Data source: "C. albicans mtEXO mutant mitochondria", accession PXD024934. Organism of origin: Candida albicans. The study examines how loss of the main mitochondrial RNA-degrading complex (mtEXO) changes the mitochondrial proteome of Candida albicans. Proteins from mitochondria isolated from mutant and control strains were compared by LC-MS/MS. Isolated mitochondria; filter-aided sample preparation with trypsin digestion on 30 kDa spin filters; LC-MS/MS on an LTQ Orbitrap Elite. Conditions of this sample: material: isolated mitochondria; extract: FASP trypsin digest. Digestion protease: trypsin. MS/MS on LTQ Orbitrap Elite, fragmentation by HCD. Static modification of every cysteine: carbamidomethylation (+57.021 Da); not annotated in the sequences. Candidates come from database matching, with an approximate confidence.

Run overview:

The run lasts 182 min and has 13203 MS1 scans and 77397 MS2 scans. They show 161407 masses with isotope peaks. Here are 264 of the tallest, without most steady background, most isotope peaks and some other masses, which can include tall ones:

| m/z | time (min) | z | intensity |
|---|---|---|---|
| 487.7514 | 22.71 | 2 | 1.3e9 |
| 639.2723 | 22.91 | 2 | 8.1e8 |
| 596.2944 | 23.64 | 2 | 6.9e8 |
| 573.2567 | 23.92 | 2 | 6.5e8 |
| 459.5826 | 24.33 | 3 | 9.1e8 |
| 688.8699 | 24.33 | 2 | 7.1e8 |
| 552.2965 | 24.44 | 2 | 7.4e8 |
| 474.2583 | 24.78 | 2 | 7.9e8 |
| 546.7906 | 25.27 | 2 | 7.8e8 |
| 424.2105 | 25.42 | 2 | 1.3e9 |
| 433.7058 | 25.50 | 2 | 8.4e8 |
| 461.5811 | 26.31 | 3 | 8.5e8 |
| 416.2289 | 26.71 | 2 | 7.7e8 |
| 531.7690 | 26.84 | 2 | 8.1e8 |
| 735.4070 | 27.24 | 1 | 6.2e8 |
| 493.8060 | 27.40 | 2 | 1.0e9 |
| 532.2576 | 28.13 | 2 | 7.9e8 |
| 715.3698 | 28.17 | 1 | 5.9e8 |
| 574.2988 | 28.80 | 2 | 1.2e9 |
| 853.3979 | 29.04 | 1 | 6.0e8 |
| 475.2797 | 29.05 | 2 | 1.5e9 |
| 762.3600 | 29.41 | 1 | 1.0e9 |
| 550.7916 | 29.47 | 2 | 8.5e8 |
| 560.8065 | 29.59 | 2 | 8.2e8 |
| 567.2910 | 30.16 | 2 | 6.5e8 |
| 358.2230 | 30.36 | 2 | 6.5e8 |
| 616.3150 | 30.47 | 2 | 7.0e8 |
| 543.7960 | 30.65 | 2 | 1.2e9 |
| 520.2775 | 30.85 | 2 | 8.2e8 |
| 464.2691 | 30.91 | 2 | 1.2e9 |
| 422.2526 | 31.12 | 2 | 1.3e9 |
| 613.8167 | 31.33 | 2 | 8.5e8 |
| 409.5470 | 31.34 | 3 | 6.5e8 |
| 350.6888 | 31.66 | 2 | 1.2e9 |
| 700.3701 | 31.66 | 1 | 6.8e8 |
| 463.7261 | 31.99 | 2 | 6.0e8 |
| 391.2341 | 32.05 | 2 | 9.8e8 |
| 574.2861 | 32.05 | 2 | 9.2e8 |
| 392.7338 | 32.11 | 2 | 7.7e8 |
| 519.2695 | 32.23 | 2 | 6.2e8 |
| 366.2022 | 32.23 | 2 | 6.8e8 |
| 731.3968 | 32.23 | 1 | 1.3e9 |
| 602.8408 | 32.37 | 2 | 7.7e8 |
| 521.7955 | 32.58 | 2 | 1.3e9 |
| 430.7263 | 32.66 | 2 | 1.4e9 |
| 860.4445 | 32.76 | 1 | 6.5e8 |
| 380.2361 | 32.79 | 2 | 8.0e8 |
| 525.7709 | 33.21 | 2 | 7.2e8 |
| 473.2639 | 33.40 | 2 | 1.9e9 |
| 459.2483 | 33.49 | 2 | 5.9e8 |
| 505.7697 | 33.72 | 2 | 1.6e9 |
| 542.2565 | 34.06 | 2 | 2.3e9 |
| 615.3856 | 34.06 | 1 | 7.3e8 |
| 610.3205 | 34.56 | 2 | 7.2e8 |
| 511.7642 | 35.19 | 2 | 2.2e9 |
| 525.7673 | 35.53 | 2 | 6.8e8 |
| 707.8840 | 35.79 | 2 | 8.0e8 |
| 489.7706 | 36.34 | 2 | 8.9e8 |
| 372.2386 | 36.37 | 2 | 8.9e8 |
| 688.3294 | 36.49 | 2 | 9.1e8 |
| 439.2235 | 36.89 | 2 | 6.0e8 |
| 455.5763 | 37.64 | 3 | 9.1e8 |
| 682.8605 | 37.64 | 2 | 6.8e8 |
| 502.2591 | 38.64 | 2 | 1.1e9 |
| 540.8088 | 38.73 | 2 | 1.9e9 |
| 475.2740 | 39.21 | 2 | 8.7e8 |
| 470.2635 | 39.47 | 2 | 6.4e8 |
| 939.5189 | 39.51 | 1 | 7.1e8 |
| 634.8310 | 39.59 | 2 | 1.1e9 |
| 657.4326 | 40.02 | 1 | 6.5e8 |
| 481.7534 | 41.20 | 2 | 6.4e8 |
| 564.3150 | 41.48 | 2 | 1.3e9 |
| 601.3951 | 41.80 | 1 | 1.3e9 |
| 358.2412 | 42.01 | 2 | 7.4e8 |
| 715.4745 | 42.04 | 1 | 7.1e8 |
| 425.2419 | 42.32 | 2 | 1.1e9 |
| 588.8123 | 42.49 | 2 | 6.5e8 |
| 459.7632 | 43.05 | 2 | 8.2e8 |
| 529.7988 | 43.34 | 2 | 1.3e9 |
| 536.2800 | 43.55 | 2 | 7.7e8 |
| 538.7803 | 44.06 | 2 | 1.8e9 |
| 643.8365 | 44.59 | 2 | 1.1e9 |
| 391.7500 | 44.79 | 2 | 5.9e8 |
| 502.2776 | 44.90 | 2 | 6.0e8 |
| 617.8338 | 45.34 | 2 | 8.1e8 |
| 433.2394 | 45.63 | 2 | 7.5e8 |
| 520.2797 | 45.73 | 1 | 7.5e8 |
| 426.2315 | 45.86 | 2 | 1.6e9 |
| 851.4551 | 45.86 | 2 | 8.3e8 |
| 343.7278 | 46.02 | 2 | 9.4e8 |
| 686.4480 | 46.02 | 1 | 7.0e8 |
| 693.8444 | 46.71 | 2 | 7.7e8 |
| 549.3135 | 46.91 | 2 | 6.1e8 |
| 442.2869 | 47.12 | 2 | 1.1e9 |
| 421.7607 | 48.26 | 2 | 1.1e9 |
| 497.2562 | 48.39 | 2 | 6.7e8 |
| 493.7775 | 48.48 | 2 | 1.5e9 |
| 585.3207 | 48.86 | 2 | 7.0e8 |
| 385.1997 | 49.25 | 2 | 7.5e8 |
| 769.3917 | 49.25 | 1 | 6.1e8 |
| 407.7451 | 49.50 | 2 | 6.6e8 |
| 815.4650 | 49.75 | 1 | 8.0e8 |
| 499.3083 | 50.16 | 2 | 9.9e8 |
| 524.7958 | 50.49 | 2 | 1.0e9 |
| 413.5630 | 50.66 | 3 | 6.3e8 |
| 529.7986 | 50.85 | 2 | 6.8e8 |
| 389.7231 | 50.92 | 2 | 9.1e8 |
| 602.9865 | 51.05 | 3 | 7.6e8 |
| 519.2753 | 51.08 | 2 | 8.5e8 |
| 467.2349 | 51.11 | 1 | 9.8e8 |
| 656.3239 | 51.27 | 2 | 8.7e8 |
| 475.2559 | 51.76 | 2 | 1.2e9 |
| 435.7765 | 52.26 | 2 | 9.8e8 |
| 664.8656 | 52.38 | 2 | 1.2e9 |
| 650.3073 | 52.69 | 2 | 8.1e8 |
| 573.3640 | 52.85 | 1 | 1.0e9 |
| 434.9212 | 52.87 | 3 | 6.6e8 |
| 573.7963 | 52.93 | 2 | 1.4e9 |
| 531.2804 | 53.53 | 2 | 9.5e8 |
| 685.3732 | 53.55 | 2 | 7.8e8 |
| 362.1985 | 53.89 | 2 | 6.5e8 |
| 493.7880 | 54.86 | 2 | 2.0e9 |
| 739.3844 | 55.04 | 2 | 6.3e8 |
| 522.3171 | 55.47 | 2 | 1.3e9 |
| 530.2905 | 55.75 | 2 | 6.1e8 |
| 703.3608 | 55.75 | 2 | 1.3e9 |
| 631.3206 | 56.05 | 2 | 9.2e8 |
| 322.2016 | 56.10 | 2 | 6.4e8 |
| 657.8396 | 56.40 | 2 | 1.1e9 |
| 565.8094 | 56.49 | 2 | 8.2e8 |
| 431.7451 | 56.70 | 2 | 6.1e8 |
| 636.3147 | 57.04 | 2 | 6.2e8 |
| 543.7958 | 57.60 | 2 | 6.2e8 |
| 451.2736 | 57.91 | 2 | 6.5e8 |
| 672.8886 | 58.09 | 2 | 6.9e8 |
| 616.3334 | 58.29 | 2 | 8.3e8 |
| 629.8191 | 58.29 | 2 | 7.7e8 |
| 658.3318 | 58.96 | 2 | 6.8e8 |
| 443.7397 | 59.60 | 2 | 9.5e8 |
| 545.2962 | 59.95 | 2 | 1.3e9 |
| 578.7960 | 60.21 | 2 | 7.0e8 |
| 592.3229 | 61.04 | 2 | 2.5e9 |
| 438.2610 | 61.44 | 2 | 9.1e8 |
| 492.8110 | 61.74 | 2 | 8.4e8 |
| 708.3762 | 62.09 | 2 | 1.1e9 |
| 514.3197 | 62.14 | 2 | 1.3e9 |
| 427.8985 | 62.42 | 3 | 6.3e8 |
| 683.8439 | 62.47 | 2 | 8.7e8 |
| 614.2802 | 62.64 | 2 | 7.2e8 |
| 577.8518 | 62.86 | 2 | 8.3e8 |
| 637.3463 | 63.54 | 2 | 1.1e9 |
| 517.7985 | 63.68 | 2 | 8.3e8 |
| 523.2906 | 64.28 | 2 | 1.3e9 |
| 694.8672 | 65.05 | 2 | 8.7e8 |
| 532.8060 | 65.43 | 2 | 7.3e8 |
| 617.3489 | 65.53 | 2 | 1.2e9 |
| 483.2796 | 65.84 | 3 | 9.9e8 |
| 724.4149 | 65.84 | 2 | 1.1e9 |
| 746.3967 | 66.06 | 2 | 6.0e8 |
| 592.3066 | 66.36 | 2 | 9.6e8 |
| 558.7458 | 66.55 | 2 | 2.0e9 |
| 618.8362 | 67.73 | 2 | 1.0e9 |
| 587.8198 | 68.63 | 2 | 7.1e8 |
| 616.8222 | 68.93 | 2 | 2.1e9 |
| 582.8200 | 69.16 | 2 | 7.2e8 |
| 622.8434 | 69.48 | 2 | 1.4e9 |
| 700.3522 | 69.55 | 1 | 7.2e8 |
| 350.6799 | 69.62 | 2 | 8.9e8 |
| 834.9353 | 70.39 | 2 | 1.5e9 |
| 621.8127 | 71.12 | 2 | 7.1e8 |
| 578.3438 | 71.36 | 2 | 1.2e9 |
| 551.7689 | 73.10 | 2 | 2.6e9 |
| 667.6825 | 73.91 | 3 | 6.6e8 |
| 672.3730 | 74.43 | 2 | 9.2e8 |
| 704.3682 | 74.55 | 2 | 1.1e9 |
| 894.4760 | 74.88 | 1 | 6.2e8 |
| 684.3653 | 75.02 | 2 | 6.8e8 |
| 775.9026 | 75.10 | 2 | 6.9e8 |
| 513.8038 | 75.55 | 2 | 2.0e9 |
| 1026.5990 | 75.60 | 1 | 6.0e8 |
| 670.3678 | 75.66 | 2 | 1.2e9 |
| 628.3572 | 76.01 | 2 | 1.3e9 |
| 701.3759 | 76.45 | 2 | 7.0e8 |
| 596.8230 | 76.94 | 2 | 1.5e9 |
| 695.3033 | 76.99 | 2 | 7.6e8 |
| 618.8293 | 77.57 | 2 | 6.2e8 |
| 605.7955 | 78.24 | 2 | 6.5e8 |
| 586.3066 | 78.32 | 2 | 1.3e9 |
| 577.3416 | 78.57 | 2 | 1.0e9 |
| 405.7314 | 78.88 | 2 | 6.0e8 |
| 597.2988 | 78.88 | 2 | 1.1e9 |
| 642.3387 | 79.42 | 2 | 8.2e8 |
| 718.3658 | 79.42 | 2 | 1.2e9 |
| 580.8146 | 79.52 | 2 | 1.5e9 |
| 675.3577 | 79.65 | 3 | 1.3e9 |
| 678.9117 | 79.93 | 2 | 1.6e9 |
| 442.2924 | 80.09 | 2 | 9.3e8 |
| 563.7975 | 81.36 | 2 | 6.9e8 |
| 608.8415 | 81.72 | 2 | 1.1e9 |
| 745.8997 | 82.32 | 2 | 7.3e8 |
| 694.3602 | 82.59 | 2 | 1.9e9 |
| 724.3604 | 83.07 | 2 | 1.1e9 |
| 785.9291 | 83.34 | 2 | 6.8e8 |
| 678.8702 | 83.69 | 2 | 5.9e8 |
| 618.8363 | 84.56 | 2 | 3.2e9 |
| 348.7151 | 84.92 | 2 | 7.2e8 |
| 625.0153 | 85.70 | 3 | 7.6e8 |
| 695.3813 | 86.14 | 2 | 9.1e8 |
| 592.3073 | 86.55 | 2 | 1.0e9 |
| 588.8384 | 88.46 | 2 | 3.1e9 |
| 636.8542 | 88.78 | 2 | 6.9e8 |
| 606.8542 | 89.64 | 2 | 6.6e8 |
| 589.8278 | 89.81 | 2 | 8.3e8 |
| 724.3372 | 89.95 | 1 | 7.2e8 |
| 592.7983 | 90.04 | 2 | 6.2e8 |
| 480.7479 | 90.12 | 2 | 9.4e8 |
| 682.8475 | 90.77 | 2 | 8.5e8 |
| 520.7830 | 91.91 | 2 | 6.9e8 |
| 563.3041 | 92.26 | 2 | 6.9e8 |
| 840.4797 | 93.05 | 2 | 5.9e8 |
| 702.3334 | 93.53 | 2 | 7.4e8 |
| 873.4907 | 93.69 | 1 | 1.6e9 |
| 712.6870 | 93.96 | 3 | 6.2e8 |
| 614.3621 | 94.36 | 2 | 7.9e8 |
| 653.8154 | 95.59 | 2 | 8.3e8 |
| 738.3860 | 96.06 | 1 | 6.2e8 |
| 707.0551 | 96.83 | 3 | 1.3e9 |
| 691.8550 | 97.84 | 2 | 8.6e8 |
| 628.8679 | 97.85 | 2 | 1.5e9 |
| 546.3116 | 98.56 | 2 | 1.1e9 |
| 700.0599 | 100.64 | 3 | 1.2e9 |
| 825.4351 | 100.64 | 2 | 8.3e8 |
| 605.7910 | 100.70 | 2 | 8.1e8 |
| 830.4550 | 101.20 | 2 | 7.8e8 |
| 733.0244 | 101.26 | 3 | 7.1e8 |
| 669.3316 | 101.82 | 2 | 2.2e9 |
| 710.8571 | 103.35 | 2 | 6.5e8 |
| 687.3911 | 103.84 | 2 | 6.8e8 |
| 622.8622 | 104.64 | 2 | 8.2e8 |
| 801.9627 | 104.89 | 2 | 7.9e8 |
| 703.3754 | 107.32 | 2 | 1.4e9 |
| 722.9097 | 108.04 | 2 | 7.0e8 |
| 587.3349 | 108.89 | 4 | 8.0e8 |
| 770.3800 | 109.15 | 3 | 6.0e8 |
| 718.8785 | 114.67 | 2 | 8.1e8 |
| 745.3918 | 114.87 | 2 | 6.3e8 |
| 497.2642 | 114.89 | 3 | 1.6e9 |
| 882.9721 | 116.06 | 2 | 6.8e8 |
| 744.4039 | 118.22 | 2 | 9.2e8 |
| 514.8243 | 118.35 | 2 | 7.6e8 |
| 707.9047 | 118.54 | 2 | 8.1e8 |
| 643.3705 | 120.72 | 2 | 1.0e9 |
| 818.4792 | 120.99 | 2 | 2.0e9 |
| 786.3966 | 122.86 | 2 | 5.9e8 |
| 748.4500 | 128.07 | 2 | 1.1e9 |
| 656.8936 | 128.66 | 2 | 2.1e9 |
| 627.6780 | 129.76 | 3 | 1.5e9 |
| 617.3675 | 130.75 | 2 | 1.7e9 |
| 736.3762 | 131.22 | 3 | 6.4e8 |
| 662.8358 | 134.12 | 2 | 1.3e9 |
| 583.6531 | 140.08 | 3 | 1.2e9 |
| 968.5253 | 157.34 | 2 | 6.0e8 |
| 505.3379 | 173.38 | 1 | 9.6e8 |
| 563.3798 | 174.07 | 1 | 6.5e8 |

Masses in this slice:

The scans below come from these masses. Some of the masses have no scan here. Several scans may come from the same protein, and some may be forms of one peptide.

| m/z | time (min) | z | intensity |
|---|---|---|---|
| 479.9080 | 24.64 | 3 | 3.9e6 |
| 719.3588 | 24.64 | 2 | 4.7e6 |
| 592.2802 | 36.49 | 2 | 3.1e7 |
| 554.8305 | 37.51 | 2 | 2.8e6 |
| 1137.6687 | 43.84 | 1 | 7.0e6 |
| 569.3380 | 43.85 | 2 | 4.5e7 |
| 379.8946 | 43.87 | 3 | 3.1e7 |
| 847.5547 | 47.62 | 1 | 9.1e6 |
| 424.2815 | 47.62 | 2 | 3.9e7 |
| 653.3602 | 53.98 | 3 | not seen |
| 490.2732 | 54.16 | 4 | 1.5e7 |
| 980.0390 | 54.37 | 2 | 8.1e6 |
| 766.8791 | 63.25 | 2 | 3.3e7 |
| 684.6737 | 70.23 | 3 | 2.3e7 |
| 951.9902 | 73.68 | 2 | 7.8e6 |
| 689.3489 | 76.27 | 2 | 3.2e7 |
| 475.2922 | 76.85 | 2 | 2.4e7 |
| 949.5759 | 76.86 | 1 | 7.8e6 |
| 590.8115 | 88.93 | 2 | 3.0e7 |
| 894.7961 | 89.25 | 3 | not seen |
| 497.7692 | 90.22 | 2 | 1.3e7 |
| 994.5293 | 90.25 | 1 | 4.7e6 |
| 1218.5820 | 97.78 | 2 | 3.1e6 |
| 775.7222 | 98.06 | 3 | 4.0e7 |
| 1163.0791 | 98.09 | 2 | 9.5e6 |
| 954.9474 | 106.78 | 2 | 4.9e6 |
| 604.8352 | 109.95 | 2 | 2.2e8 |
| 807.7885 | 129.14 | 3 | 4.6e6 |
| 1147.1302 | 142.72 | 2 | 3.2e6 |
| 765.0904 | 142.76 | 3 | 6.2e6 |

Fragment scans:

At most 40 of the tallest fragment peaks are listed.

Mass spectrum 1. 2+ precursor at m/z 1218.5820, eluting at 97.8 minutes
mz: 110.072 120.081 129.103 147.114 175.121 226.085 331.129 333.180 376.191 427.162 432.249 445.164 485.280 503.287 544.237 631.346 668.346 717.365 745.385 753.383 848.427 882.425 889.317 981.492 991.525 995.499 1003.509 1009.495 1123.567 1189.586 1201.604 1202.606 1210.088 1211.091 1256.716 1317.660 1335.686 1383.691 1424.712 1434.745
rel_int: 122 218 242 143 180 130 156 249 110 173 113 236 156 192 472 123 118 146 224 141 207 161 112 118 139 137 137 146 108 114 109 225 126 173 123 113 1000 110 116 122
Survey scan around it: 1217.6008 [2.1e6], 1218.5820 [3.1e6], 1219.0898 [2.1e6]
Peak annotations: 147.114 = y1 +K | 333.180 = y3 +GE | 432.249 = y4 +V | 753.383 = y7 +GYT | 882.425 = y8 +E | 981.492 = y9 +V | 1335.686 = y12 +PEK | 668.346 = y12^2 | 1434.745 = y13 +V | 331.129 = b3 +[Acetyl]-SNS | 445.164 = b4 +N | 544.237 = b5 +V | 889.317 = b8 +DDD | 129.103 = y1-H2O | 1317.660 = y12-H2O | 226.085 = b2-H2O | 427.162 = b4-H2O | 1210.088 = parent-NH3^2
Best match: [Acetyl]-SNSNVDDDLVPEKVEGYTVGEK
Certainty: very high, 99%
From: Rho GDP-dissociation inhibitor (RDI1, Q5AND4)

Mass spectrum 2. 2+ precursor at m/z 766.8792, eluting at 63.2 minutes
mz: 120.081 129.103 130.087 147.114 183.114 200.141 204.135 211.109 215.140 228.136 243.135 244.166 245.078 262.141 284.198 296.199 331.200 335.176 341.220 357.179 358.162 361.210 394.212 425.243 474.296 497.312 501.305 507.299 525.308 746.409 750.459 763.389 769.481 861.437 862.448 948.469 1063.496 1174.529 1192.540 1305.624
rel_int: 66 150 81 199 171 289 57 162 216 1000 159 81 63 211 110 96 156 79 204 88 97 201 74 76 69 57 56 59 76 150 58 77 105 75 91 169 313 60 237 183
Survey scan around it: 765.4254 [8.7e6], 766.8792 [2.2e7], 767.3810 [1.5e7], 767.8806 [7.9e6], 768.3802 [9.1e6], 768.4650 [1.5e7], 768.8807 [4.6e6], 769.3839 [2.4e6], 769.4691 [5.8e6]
Peak annotations: 147.114 = y1 +K | 262.141 = y2 +D | 361.210 = y3 +V | 474.296 = y4 +I | 746.409 = y7 +GNT | 861.437 = y8 +D | 948.469 = y9 +S | 1063.496 = y10 +D | 1192.540 = y11 +E | 1305.624 = y12 +L | 228.136 = b2 +IN | 341.220 = b3 +L | 129.103 = y1-H2O | 130.087 = y1-NH3 | 1174.529 = y11-H2O | 211.109 = b2-NH3 | 200.141 = a2 | 215.140 = internal TI | 243.135 = internal LE | 245.078 = internal ED | 357.179 = internal NLE | 358.162 = internal LED
Best match: INLEDSDGNTIVDK
Certainty: very high, 99%
From: Rho GDP-dissociation inhibitor (RDI1, Q5AND4)

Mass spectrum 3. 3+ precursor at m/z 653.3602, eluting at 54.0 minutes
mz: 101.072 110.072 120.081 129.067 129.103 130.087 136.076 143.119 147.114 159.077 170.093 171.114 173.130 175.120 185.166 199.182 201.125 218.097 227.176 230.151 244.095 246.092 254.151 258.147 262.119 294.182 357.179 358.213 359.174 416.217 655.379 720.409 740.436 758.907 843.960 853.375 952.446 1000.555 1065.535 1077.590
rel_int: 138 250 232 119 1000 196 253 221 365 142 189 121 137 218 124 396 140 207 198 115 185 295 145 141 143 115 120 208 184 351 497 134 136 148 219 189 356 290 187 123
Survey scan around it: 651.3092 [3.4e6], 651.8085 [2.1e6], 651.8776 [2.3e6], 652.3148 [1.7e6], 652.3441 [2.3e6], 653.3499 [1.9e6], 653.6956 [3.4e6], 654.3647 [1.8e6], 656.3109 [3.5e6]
Peak annotations: 147.114 = y1 +K | 416.217 = y4 +PGD | 740.436 = y7 +PVK | 1000.555 = y9 +PY | 758.907 = y14^2 | 843.960 = y16^2 +GL | 159.077 = b2 +AS | 129.103 = y1-H2O | 130.087 = y1-NH3 | 254.151 = b3-H2O | 258.147 = internal SLG | 136.076 = imm(Y)
Best match: ASLGLTADTKPYPVKPGDK
Certainty: high, 90%
From: Rho GDP-dissociation inhibitor (RDI1, Q5AND4)

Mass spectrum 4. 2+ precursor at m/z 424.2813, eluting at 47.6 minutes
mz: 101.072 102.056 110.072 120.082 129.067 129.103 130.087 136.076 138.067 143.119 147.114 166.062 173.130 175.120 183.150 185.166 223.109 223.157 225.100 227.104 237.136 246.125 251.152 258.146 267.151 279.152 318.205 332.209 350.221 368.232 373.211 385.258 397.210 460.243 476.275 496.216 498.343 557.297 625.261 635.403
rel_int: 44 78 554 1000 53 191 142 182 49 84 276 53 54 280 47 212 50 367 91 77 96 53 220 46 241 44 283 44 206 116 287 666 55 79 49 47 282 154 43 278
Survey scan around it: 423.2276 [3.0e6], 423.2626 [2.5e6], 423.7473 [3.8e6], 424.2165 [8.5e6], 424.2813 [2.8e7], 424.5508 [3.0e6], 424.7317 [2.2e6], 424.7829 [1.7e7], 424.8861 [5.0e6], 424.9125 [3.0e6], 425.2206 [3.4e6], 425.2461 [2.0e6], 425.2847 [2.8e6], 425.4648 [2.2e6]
Peak annotations: 175.120 = y1 +R | 385.258 = y3 +PI | 498.343 = y4 +I | 635.403 = y5 +H | 318.205 = y5^2 | 350.221 = b3 +LVH | 368.232 = y3-NH3 | 332.209 = b3-H2O | 185.166 = a2 | 223.157 = internal HI-CO | 237.136 = internal VH | 251.152 = internal HI | 110.072 = imm(H)
Best match: LVHIPIR
Certainty: very high, 98%
From: Translocon subunit (CAALFM_C306750WA, A0A1D8PKK1)

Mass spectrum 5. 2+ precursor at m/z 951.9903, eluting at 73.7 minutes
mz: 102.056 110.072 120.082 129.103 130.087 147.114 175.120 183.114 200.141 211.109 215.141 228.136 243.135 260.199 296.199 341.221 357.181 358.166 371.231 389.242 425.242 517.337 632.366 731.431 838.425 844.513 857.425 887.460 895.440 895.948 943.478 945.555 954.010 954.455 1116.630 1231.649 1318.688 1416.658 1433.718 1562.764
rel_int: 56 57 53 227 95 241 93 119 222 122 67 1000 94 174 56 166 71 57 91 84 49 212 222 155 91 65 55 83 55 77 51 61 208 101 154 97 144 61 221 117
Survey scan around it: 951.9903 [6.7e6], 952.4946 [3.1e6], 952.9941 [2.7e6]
Relative to scan 2, the neutral mass is about 370.22 Da heavier. Recurring here: scan 2's b2, b3 and y1. Shifted by that mass: that scan's y2 to 632.366 (y5 here), y3 to 731.431 (y6 here), y4 to 844.513 (y7 here), y7 to 1116.630 (y10 here), y8 to 1231.649 (y11 here).
Peak annotations: 147.114 = y1 +K | 260.199 = y2 +I | 389.242 = y3 +E | 517.337 = y4 +K | 632.366 = y5 +D | 731.431 = y6 +V | 844.513 = y7 +I | 945.555 = y8 +T | 1116.630 = y10 +GN | 1231.649 = y11 +D | 1318.688 = y12 +S | 1433.718 = y13 +D | 1562.764 = y14 +E | 838.425 = y15^2 +L | 895.440 = y16^2 +N | 228.136 = b2 +IN | 341.221 = b3 +L | 129.103 = y1-H2O | 130.087 = y1-NH3 | 371.231 = y3-H2O | 211.109 = b2-NH3 | 200.141 = a2 | 943.478 = parent-NH3^2 | 215.141 = internal TI | 243.135 = internal LE | 357.181 = internal NLE | 102.056 = imm(E) | 895.948 = y16^2 isotope
Best match: INLEDSDGNTIVDKEIK
Certainty: very high, 99%
From: Rho GDP-dissociation inhibitor (RDI1, Q5AND4)

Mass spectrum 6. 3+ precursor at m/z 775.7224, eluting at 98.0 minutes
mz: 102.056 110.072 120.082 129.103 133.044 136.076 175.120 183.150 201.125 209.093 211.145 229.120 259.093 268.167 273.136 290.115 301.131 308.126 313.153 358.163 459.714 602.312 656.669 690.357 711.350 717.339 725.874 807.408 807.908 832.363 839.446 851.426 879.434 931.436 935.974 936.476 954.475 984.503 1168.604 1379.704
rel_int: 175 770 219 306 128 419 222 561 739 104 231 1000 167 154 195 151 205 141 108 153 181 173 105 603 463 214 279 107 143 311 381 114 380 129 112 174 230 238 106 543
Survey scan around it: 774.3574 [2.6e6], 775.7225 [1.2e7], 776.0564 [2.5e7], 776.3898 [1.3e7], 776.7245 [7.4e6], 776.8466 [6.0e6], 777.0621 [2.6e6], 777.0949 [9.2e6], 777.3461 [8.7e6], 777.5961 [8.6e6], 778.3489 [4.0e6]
Peak annotations: 175.120 = y1 +R | 711.350 = y5 | 839.446 = y6 +K | 954.475 = y7 +D | 1168.604 = y9 +TI | 1379.704 = y11 +PN | 690.357 = y11^2 | 725.874 = y12^2 +A | 807.408 = y13^2 +Y | 879.434 = y15^2 +GS | 935.974 = y16^2 +L | 984.503 = y17^2 +P | 656.669 = y17^3 | 229.120 = b2 +VE | 358.163 = b3 +E | 807.908 = b15^2 | 201.125 = a2 | 183.150 = internal PL-CO | 211.145 = internal PL | 259.093 = internal EE | 268.167 = internal PLG | 290.115 = internal GSY-H2O | 308.126 = internal GSY | 313.153 = internal PNT | 102.056 = imm(E) | 120.082 = imm(F) | 136.076 = imm(Y) | 936.476 = y16^2 isotope
Best match: VEEPLGSYAPNTIDKPFYER
Certainty: very high, 99%
From: Rho GDP-dissociation inhibitor (RDI1, Q5AND4)

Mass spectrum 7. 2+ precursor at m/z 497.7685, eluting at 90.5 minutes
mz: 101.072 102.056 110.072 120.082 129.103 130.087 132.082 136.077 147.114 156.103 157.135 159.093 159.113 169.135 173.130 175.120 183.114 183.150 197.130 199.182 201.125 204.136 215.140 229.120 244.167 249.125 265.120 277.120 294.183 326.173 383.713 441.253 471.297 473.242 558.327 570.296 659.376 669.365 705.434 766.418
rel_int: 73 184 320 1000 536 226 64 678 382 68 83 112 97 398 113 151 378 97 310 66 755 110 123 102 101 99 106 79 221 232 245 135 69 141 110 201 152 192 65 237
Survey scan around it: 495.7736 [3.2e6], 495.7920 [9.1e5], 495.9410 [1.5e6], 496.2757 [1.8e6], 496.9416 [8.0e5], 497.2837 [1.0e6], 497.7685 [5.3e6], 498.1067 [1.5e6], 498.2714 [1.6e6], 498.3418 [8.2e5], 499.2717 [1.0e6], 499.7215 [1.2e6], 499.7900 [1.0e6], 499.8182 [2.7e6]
Peak annotations: 147.114 = y1 +K | 294.183 = y2 +F | 441.253 = y3 +F | 570.296 = y4 +E | 669.365 = y5 +V | 766.418 = y6 +P | 383.713 = y6^2 | 229.120 = b2 +EV | 326.173 = b3 +P | 129.103 = y1-H2O | 130.087 = y1-NH3 | 102.056 = a1 | 201.125 = a2 | 169.135 = internal VP-CO | 197.130 = internal VP | 249.125 = internal EF-CO | 277.120 = internal EF | 473.242 = internal PVEF | 120.082 = imm(F)
Best match: EVPVEFFK
Certainty: very high, 99%
From: Translocon subunit (CAALFM_C306750WA, A0A1D8PKK1)

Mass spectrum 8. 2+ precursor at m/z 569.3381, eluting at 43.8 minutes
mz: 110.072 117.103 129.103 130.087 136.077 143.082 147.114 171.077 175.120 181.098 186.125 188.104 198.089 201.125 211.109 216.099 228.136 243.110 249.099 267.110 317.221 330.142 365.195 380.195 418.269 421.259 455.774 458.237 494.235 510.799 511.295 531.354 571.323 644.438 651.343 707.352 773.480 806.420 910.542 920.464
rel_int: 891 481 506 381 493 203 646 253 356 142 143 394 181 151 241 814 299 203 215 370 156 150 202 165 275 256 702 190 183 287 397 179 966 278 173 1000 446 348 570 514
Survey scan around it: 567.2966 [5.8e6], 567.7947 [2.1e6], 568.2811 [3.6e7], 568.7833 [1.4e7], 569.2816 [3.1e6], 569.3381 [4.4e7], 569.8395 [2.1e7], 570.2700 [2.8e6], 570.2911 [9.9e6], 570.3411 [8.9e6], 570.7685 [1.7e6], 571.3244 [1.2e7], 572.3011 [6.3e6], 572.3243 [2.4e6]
Peak annotations: 147.114 = y1 +K | 317.221 = y3 +GL | 418.269 = y4 +T | 531.354 = y5 +I | 644.438 = y6 +I | 773.480 = y7 +E | 910.542 = y8 +H | 455.774 = y8^2 | 228.136 = b2 +VQ | 365.195 = b3 +H | 494.235 = b4 +E | 129.103 = y1-H2O | 130.087 = y1-NH3 | 510.799 = y9-H2O^2 | 511.295 = y9-NH3^2 | 211.109 = b2-NH3 | 249.099 = internal HE-H2O | 267.110 = internal HE | 380.195 = internal HEI | 110.072 = imm(H)
Best match: VQHEIITGLK
Certainty: very high, 99%
From: Rho GDP-dissociation inhibitor (RDI1, Q5AND4)
Probably mixed in: NTNVGNDFVR [z=2] - 175.120 = y1 | 216.099 = b2 | 330.142 = b3 | 421.259 = y3 | 707.352 = y6 | 806.420 = y7 | 920.464 = y8

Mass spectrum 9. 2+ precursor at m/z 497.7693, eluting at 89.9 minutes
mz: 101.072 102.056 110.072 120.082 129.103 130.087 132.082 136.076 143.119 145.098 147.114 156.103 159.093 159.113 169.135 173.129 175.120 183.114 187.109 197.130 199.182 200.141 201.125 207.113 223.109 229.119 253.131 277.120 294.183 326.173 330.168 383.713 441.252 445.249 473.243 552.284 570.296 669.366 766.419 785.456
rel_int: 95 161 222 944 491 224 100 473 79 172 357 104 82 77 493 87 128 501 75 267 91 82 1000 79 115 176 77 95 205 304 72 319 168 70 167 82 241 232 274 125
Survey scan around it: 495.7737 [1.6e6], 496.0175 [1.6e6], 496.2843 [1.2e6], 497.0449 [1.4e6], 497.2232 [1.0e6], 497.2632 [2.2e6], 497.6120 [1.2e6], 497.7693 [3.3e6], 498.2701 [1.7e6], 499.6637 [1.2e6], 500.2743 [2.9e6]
Same precursor as scan 7. Recurring here: that scan's b3, y1, y2, y3, y4, y5, y6 and y6^2.
Peak annotations: 147.114 = y1 +K | 294.183 = y2 +F | 441.252 = y3 +F | 570.296 = y4 +E | 669.366 = y5 +V | 766.419 = y6 +P | 383.713 = y6^2 | 229.119 = b2 +EV | 326.173 = b3 +P | 129.103 = y1-H2O | 130.087 = y1-NH3 | 552.284 = y4-H2O | 102.056 = a1 | 201.125 = a2 | 169.135 = internal VP-CO | 197.130 = internal VP | 277.120 = internal EF | 473.243 = internal PVEF | 120.082 = imm(F)
Best match: EVPVEFFK
Certainty: very high, 99%
From: Translocon subunit (CAALFM_C306750WA, A0A1D8PKK1)

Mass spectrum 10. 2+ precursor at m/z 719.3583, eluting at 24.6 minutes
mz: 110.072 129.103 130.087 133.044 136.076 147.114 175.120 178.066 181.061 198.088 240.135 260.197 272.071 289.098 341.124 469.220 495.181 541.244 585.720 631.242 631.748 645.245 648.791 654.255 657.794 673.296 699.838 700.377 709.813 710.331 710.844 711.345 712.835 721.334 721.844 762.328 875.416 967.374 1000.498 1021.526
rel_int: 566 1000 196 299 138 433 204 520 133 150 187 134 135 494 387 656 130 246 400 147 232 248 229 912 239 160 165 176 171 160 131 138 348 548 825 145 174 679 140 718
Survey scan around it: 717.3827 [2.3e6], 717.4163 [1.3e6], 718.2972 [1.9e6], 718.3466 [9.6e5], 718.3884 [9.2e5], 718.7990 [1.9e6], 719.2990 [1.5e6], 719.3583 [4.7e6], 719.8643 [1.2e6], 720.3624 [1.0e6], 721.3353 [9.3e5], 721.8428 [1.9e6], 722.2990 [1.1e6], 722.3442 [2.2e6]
Peak annotations: 147.114 = y1 +K | 260.197 = y2 +L | 1021.526 = y8 | 289.098 = b2 +CQ | 129.103 = y1-H2O | 130.087 = y1-NH3 | 272.071 = b2-NH3 | 133.044 = a1 | 710.844 = parent-NH3^2 | 762.328 = internal PDEKEY | 136.076 = imm(Y) | 711.345 = parent-NH3^2 isotope
Best match: CQKPDEKEYLK
Certainty: high, 90%
From: Translocon subunit (CAALFM_C306750WA, A0A1D8PKK1)

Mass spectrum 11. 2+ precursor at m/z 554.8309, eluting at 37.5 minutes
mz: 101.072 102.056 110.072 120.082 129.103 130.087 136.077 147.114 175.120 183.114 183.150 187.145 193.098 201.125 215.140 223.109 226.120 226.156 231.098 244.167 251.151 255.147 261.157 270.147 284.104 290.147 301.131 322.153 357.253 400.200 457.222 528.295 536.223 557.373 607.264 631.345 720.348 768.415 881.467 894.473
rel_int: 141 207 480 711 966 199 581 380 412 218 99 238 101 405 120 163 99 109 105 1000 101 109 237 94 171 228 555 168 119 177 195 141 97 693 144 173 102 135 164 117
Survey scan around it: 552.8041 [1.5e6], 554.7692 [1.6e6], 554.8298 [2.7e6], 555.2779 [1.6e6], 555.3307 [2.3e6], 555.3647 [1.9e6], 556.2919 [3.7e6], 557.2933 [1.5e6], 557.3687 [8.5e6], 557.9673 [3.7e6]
Peak annotations: 175.120 = y1 +R | 290.147 = y2 +D | 631.345 = y5 +LLD | 110.072 = imm(H)
Best match: KVIHLLDDR
Certainty: high, 90%
From: 26S proteasome regulatory subunit (CAALFM_C111150WA, Q59WK1)

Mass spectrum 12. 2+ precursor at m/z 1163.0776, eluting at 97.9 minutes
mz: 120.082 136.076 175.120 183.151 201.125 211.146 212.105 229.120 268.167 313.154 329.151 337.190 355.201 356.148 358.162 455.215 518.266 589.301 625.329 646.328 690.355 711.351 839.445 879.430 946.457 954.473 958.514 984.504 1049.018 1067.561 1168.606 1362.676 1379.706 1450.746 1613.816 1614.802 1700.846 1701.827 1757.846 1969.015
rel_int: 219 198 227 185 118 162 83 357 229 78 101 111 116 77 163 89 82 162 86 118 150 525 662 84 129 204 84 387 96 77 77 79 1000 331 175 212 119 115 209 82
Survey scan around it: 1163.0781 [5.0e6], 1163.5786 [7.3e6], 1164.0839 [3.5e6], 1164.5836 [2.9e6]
Same neutral mass as scan 6, in a different charge state and at about the same time. The peaks in common include scan 6's y5, y6, y7, y9, y11, y11^2, y15^2 and y17^2.
Peak annotations: 175.120 = y1 +R | 711.351 = y5 | 839.445 = y6 +K | 954.473 = y7 +D | 1067.561 = y8 +I | 1168.606 = y9 +T | 1379.706 = y11 +PN | 690.355 = y11^2 | 1450.746 = y12 +A | 1613.816 = y13 +Y | 1700.846 = y14 +S | 1757.846 = y15 +G | 879.430 = y15^2 | 984.504 = y17^2 +PL | 1049.018 = y18^2 +E | 229.120 = b2 +VE | 358.162 = b3 +E | 455.215 = b4 +P | 625.329 = b6 +LG | 946.457 = b9 +SYA | 1614.802 = b15 | 1362.676 = y11-NH3 | 201.125 = a2 | 183.151 = internal PL-CO | 211.146 = internal PL | 212.105 = internal PN | 268.167 = internal PLG | 313.154 = internal PNT | 355.201 = internal PLGS | 356.148 = internal EEP | 518.266 = internal PLGSY | 589.301 = internal PLGSYA | 120.082 = imm(F) | 136.076 = imm(Y)
Best match: VEEPLGSYAPNTIDKPFYER
Certainty: very high, 99%
From: Rho GDP-dissociation inhibitor (RDI1, Q5AND4)

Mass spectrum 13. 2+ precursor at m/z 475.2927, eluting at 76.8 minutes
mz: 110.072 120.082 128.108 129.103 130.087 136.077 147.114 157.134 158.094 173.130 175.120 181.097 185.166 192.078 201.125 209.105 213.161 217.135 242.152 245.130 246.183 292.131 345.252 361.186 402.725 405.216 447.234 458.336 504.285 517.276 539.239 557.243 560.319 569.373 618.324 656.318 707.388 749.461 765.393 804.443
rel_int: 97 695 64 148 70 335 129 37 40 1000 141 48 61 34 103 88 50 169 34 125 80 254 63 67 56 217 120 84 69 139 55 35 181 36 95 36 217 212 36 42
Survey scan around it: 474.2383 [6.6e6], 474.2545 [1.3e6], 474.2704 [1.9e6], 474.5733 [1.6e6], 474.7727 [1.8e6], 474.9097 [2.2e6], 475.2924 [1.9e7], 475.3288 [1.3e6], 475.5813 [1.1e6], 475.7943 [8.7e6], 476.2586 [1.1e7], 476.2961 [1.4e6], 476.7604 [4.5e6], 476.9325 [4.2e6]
Peak annotations: 147.114 = y1 +K | 246.183 = y2 +V | 345.252 = y3 +V | 458.336 = y4 +L | 749.461 = y6 +YQ | 201.125 = b2 +SI | 129.103 = y1-H2O | 130.087 = y1-NH3 | 569.373 = y5-NH3 | 173.130 = a2 | 405.216 = internal IYQ | 504.285 = internal YQLV | 136.077 = imm(Y)
Best match: SIYQLVVK
Certainty: very high, 99%
From: Rho GDP-dissociation inhibitor (RDI1, Q5AND4)
Probably mixed in: FPFIANSR [z=2] - 175.120 = y1 | 245.130 = b2 | 447.234 = y4 | 560.319 = y5 | 707.388 = y6 | 804.443 = y7

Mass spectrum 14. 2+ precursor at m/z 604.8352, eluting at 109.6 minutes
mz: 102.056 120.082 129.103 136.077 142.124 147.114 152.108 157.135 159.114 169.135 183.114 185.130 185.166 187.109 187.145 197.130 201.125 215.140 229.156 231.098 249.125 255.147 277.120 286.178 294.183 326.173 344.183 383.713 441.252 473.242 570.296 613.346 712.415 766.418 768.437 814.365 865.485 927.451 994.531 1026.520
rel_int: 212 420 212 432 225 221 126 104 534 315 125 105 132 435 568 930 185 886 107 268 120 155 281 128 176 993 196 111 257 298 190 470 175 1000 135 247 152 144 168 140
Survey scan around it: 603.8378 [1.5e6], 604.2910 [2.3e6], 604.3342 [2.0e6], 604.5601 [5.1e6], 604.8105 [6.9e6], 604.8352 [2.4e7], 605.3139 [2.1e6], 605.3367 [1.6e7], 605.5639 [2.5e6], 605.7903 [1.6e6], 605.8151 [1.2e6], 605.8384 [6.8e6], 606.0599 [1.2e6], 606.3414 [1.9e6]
Compared with scan 9, the neutral mass is about 214.13 Da heavier. Shared peaks include scan 9's y1, y2, y3, y4, y6 and y6^2.
Peak annotations: 147.114 = y1 +K | 294.183 = y2 +F | 441.252 = y3 +F | 570.296 = y4 +E | 766.418 = y6 +PV | 383.713 = y6^2 | 865.485 = y7 +V | 994.531 = y8 +E | 215.140 = b2 +LT | 344.183 = b3 +E | 129.103 = y1-H2O | 197.130 = b2-H2O | 326.173 = b3-H2O | 187.145 = a2 | 231.098 = internal TE | 249.125 = internal EF-CO | 277.120 = internal EF | 473.242 = internal PVEF | 102.056 = imm(E) | 120.082 = imm(F)
Best match: LTEVPVEFFK
Certainty: very high, 99%
From: Translocon subunit (CAALFM_C306750WA, A0A1D8PKK1)

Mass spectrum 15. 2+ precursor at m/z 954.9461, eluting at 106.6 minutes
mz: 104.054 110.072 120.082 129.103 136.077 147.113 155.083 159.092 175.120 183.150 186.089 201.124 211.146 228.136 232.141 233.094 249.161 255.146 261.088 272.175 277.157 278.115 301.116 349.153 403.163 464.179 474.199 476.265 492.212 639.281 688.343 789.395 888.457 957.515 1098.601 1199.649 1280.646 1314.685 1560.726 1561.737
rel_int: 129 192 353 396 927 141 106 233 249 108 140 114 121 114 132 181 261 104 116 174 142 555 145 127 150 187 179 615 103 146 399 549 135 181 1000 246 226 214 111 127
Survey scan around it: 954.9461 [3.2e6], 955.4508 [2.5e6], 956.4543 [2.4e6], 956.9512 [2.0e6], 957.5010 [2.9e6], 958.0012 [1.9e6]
Peak annotations: 175.120 = y1 +R | 272.175 = y2 +P | 476.265 = y4 +GF | 688.343 = y6 +PD | 789.395 = y7 +T | 888.457 = y8 +V | 1098.601 = y10 +PL | 1199.649 = y11 +T | 1314.685 = y12 +D | 278.115 = b2 +YN | 349.153 = b3 +A | 464.179 = b4 +D | 255.146 = y2-NH3 | 261.088 = b2-NH3 | 183.150 = internal PL-CO | 186.089 = internal NA | 201.124 = internal VT | 211.146 = internal PL | 301.116 = internal NAD | 104.054 = imm(M) | 120.082 = imm(F) | 136.077 = imm(Y)
Best match: YNADMDTPLVTPDGFPR
Certainty: very high, 99%
From: 26S proteasome regulatory subunit (CAALFM_C111150WA, Q59WK1)

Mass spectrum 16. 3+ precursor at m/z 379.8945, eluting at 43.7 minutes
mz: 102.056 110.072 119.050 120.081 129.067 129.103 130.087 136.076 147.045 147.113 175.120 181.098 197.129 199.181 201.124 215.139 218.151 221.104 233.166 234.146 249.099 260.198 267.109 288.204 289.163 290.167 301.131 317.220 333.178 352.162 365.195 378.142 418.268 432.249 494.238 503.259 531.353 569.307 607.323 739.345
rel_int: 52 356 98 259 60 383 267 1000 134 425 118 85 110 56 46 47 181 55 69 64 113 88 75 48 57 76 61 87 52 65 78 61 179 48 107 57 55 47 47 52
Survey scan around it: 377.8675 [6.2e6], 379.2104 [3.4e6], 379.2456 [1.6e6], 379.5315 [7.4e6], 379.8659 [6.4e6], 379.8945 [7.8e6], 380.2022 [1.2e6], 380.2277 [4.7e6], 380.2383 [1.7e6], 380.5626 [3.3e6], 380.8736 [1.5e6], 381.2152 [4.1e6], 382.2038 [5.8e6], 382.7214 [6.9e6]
Same neutral mass as scan 8, at another charge and at about the same time. Shared peaks include that scan's b3, b4, y1, y3, y4 and y5.
Peak annotations: 147.113 = y1 +K | 260.198 = y2 +L | 317.220 = y3 +G | 418.268 = y4 +T | 531.353 = y5 +I | 365.195 = b3 +VQH | 494.238 = b4 +E | 607.323 = b5 +I | 129.103 = y1-H2O | 130.087 = y1-NH3 | 201.124 = y4-NH3^2 | 102.056 = imm(E) | 110.072 = imm(H)
Best match: VQHEIITGLK
Certainty: very high, 99%
From: Rho GDP-dissociation inhibitor (RDI1, Q5AND4)

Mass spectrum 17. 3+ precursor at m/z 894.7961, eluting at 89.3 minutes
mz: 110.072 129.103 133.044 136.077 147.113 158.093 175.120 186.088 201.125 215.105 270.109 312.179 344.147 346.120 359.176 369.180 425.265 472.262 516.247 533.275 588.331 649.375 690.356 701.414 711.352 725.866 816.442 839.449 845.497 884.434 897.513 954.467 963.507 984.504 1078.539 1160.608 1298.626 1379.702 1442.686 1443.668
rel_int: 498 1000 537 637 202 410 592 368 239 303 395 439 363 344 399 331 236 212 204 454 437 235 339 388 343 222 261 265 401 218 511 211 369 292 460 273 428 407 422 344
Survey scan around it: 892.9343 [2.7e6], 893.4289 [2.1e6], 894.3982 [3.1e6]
Peak annotations: 175.120 = y1 +R | 711.352 = y5 | 839.449 = y6 +K | 954.467 = y7 +D | 1379.702 = y11 | 690.356 = y11^2 | 725.866 = y12^2 +A | 984.504 = y17^2 | 158.093 = y1-NH3 | 201.125 = a2 | 136.077 = imm(Y)
Best match: VEKVEEPLGSYAPNTIDKPFYER isolated at M+1
Certainty: high, 90%
From: Rho GDP-dissociation inhibitor (RDI1, Q5AND4)

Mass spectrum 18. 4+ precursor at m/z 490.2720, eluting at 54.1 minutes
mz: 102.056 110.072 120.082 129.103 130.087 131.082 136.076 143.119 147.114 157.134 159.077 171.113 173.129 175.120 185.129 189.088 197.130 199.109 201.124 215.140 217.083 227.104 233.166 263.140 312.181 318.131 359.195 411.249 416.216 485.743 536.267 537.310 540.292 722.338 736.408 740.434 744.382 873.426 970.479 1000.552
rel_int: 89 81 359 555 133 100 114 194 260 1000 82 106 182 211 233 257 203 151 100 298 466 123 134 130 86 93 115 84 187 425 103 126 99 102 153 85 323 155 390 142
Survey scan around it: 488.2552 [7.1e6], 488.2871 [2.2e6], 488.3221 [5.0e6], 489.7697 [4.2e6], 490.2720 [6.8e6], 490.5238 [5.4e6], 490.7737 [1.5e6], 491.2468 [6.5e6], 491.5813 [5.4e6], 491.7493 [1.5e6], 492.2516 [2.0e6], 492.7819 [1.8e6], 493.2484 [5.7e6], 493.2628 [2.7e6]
Same neutral mass as scan 3, at another charge and at about the same time. The peaks in common include scan 3's b2, y1, y4, y7 and y9.
Peak annotations: 147.114 = y1 +K | 416.216 = y4 +PGD | 740.434 = y7 +PVK | 1000.552 = y9 +PY | 159.077 = b2 +AS | 129.103 = y1-H2O | 130.087 = y1-NH3 | 131.082 = a2 | 136.076 = imm(Y)
Best match: ASLGLTADTKPYPVKPGDK
Certainty: high, 90%
From: Rho GDP-dissociation inhibitor (RDI1, Q5AND4)

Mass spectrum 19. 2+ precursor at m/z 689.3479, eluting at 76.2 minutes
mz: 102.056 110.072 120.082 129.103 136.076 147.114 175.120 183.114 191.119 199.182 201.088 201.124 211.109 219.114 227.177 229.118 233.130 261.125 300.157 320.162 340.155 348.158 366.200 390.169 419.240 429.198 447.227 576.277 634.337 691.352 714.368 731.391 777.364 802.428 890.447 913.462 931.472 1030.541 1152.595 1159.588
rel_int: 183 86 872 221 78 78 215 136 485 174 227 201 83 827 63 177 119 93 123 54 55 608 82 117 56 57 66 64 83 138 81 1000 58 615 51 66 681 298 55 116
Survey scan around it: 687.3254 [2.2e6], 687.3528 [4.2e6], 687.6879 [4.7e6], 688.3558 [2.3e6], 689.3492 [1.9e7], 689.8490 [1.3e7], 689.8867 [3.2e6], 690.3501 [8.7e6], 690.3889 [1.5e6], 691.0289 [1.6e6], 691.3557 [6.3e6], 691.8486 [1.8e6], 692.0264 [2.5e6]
Peak annotations: 175.120 = y1 +R | 634.337 = y6 | 731.391 = y7 +P | 366.200 = y7^2 | 802.428 = y8 +A | 931.472 = y9 +E | 1030.541 = y10 +V | 1159.588 = y11 +E | 219.114 = b2 +FA | 348.158 = b3 +E | 447.227 = b4 +V | 714.368 = y7-NH3 | 913.462 = y9-H2O | 191.119 = a2 | 320.162 = a3 | 201.088 = internal AE | 201.124 = internal EV-CO | 211.109 = internal EV-H2O | 229.118 = internal EV | 300.157 = internal AEV | 429.198 = internal AEVE | 102.056 = imm(E) | 120.082 = imm(F)
Best match: FAEVEAPSGMIAR
Certainty: very high, 99%
From: Rho GDP-dissociation inhibitor (RDI1, Q5AND4)

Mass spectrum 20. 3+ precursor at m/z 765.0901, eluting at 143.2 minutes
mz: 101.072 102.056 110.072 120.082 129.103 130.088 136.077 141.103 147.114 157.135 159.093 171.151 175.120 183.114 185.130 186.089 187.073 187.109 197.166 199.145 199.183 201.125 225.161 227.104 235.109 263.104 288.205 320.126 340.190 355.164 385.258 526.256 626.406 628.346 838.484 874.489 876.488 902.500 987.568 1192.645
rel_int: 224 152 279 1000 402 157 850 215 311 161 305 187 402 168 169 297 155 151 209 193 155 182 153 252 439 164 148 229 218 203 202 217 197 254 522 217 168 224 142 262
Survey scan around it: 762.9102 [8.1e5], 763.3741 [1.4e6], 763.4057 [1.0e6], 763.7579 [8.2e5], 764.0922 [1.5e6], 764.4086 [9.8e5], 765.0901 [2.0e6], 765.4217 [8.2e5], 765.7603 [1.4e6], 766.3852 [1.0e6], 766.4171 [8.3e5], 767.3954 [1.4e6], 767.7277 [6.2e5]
Peak annotations: 175.120 = y1 +R | 288.205 = y2 +I | 385.258 = y3 +P | 626.406 = y5 +LQ | 838.484 = y7 +PD | 1192.645 = y10 +PEQ | 199.145 = b2 +VV | 171.151 = a2 | 355.164 = internal PEQ | 101.072 = imm(Q) | 102.056 = imm(E) | 120.082 = imm(F)
Best match: VVVTELALEFPEQPDLQPIR
Certainty: high, 90%
From: Rho GDP-dissociation inhibitor (RDI1, Q5AND4)

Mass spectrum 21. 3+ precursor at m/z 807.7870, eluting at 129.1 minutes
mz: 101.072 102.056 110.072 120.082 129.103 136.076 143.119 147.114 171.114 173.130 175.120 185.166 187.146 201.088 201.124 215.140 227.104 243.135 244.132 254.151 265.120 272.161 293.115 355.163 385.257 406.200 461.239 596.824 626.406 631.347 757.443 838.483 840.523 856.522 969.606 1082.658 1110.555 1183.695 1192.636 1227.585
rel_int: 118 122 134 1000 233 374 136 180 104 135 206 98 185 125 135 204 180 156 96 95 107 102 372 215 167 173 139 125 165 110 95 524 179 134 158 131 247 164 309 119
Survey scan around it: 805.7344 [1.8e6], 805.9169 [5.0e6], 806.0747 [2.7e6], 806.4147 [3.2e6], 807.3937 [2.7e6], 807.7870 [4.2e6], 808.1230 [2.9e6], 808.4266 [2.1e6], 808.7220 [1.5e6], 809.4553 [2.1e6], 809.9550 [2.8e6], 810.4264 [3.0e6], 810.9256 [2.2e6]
Compared with scan 20, this peptide measures about 128.09 Da heavier. Shared peaks include that scan's y1, y3, y5, y7 and y10.
Peak annotations: 175.120 = y1 +R | 385.257 = y3 +PI | 626.406 = y5 +LQ | 838.483 = y7 +PD | 1192.636 = y10 +PEQ | 596.824 = y10^2 | 840.523 = b8 | 1082.658 = b10 +LE | 355.163 = internal PEQ | 101.072 = imm(Q) | 102.056 = imm(E) | 120.082 = imm(F)
Best match: KVVVTELALEFPEQPDLQPIR
Certainty: high, 90%
From: Rho GDP-dissociation inhibitor (RDI1, Q5AND4)

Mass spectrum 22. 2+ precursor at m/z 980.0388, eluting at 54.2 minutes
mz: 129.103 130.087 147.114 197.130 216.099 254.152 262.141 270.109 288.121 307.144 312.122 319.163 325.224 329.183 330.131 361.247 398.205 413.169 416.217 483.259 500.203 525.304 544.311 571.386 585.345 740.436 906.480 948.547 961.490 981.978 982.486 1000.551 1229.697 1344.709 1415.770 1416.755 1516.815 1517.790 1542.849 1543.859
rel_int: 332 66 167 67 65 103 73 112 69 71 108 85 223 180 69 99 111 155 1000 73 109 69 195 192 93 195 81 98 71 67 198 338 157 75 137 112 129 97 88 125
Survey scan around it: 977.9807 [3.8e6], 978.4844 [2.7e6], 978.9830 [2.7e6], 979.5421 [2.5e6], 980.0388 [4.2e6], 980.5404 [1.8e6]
Peak annotations: 147.114 = y1 +K | 262.141 = y2 +D | 319.163 = y3 +G | 416.217 = y4 +P | 544.311 = y5 +K | 740.436 = y7 +PV | 1000.551 = y9 +PY | 1229.697 = y11 +TK | 1344.709 = y12 +D | 1415.770 = y13 +A | 1516.815 = y14 +T | 329.183 = b4 | 1542.849 = b15 | 906.480 = b18^2 +PGD | 129.103 = y1-H2O | 130.087 = y1-NH3 | 398.205 = y4-H2O | 254.152 = b3-H2O | 525.304 = b6-H2O | 197.130 = internal PV | 270.109 = internal PGD | 288.121 = internal TAD | 325.224 = internal PVK | 585.345 = internal PYPVK | 1543.859 = b15 isotope
Best match: ASLGLTADTKPYPVKPGDK isolated at M+1
Certainty: very high, 99%
From: Rho GDP-dissociation inhibitor (RDI1, Q5AND4)

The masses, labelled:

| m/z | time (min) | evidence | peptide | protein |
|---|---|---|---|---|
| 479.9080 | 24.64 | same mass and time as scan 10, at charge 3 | CQKPDEKEYLK | Translocon subunit (A0A1D8PKK1) |
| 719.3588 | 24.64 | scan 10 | CQKPDEKEYLK | Translocon subunit (A0A1D8PKK1) |
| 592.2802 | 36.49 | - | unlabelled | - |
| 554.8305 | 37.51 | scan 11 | KVIHLLDDR | 26S proteasome regulatory subunit (Q59WK1) |
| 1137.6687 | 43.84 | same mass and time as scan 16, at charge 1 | VQHEIITGLK | RDI1 |
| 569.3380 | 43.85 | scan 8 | VQHEIITGLK | RDI1 |
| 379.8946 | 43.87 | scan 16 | VQHEIITGLK | RDI1 |
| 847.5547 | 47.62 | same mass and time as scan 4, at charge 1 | LVHIPIR | Translocon subunit (A0A1D8PKK1) |
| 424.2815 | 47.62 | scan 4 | LVHIPIR | Translocon subunit (A0A1D8PKK1) |
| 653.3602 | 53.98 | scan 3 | ASLGLTADTKPYPVKPGDK | RDI1 |
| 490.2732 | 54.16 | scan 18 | ASLGLTADTKPYPVKPGDK | RDI1 |
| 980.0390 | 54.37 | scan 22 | ASLGLTADTKPYPVKPGDK isolated at M+1 | RDI1 |
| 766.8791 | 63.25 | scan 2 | INLEDSDGNTIVDK | RDI1 |
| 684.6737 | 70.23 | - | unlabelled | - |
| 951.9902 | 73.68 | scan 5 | INLEDSDGNTIVDKEIK | RDI1 |
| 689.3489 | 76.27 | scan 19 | FAEVEAPSGMIAR | RDI1 |
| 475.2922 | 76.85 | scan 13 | SIYQLVVK | RDI1 |
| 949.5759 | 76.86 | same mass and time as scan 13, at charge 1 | SIYQLVVK | RDI1 |
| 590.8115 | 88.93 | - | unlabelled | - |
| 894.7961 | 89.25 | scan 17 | VEKVEEPLGSYAPNTIDKPFYER isolated at M+1 | RDI1 |
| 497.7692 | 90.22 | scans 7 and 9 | EVPVEFFK | Translocon subunit (A0A1D8PKK1) |
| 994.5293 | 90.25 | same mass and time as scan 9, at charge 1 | EVPVEFFK | Translocon subunit (A0A1D8PKK1) |
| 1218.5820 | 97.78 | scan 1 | [Acetyl]-SNSNVDDDLVPEKVEGYTVGEK | RDI1 |
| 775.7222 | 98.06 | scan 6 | VEEPLGSYAPNTIDKPFYER | RDI1 |
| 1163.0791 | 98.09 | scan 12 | VEEPLGSYAPNTIDKPFYER | RDI1 |
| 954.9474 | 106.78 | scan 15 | YNADMDTPLVTPDGFPR | 26S proteasome regulatory subunit (Q59WK1) |
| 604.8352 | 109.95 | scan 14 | LTEVPVEFFK | Translocon subunit (A0A1D8PKK1) |
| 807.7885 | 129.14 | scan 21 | KVVVTELALEFPEQPDLQPIR | RDI1 |
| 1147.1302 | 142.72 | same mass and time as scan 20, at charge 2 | VVVTELALEFPEQPDLQPIR | RDI1 |
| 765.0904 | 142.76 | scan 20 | VVVTELALEFPEQPDLQPIR | RDI1 |

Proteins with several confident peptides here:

- Scans 1, 2, 3, 5, 6, 8, 12, 13, 16, 17, 18, 19, 20, 21 and 22: 11 peptides of Rho GDP-dissociation inhibitor (RDI1, Q5AND4). These scans cover residues 2-23, 44-62, 64-101, 108-115, 118-127, 139-161 and 163-175 of its 203 residues.
- Scans 4, 7, 9, 10 and 14: 4 peptides of Translocon subunit (CAALFM_C306750WA, A0A1D8PKK1). These scans cover residues 9-18, 27-37 and 58-64 of its 68 residues.
- Scans 11 and 15: 2 peptides of 26S proteasome regulatory subunit (CAALFM_C111150WA, Q59WK1). These scans cover residues 64-80 and 104-112 of its 231 residues.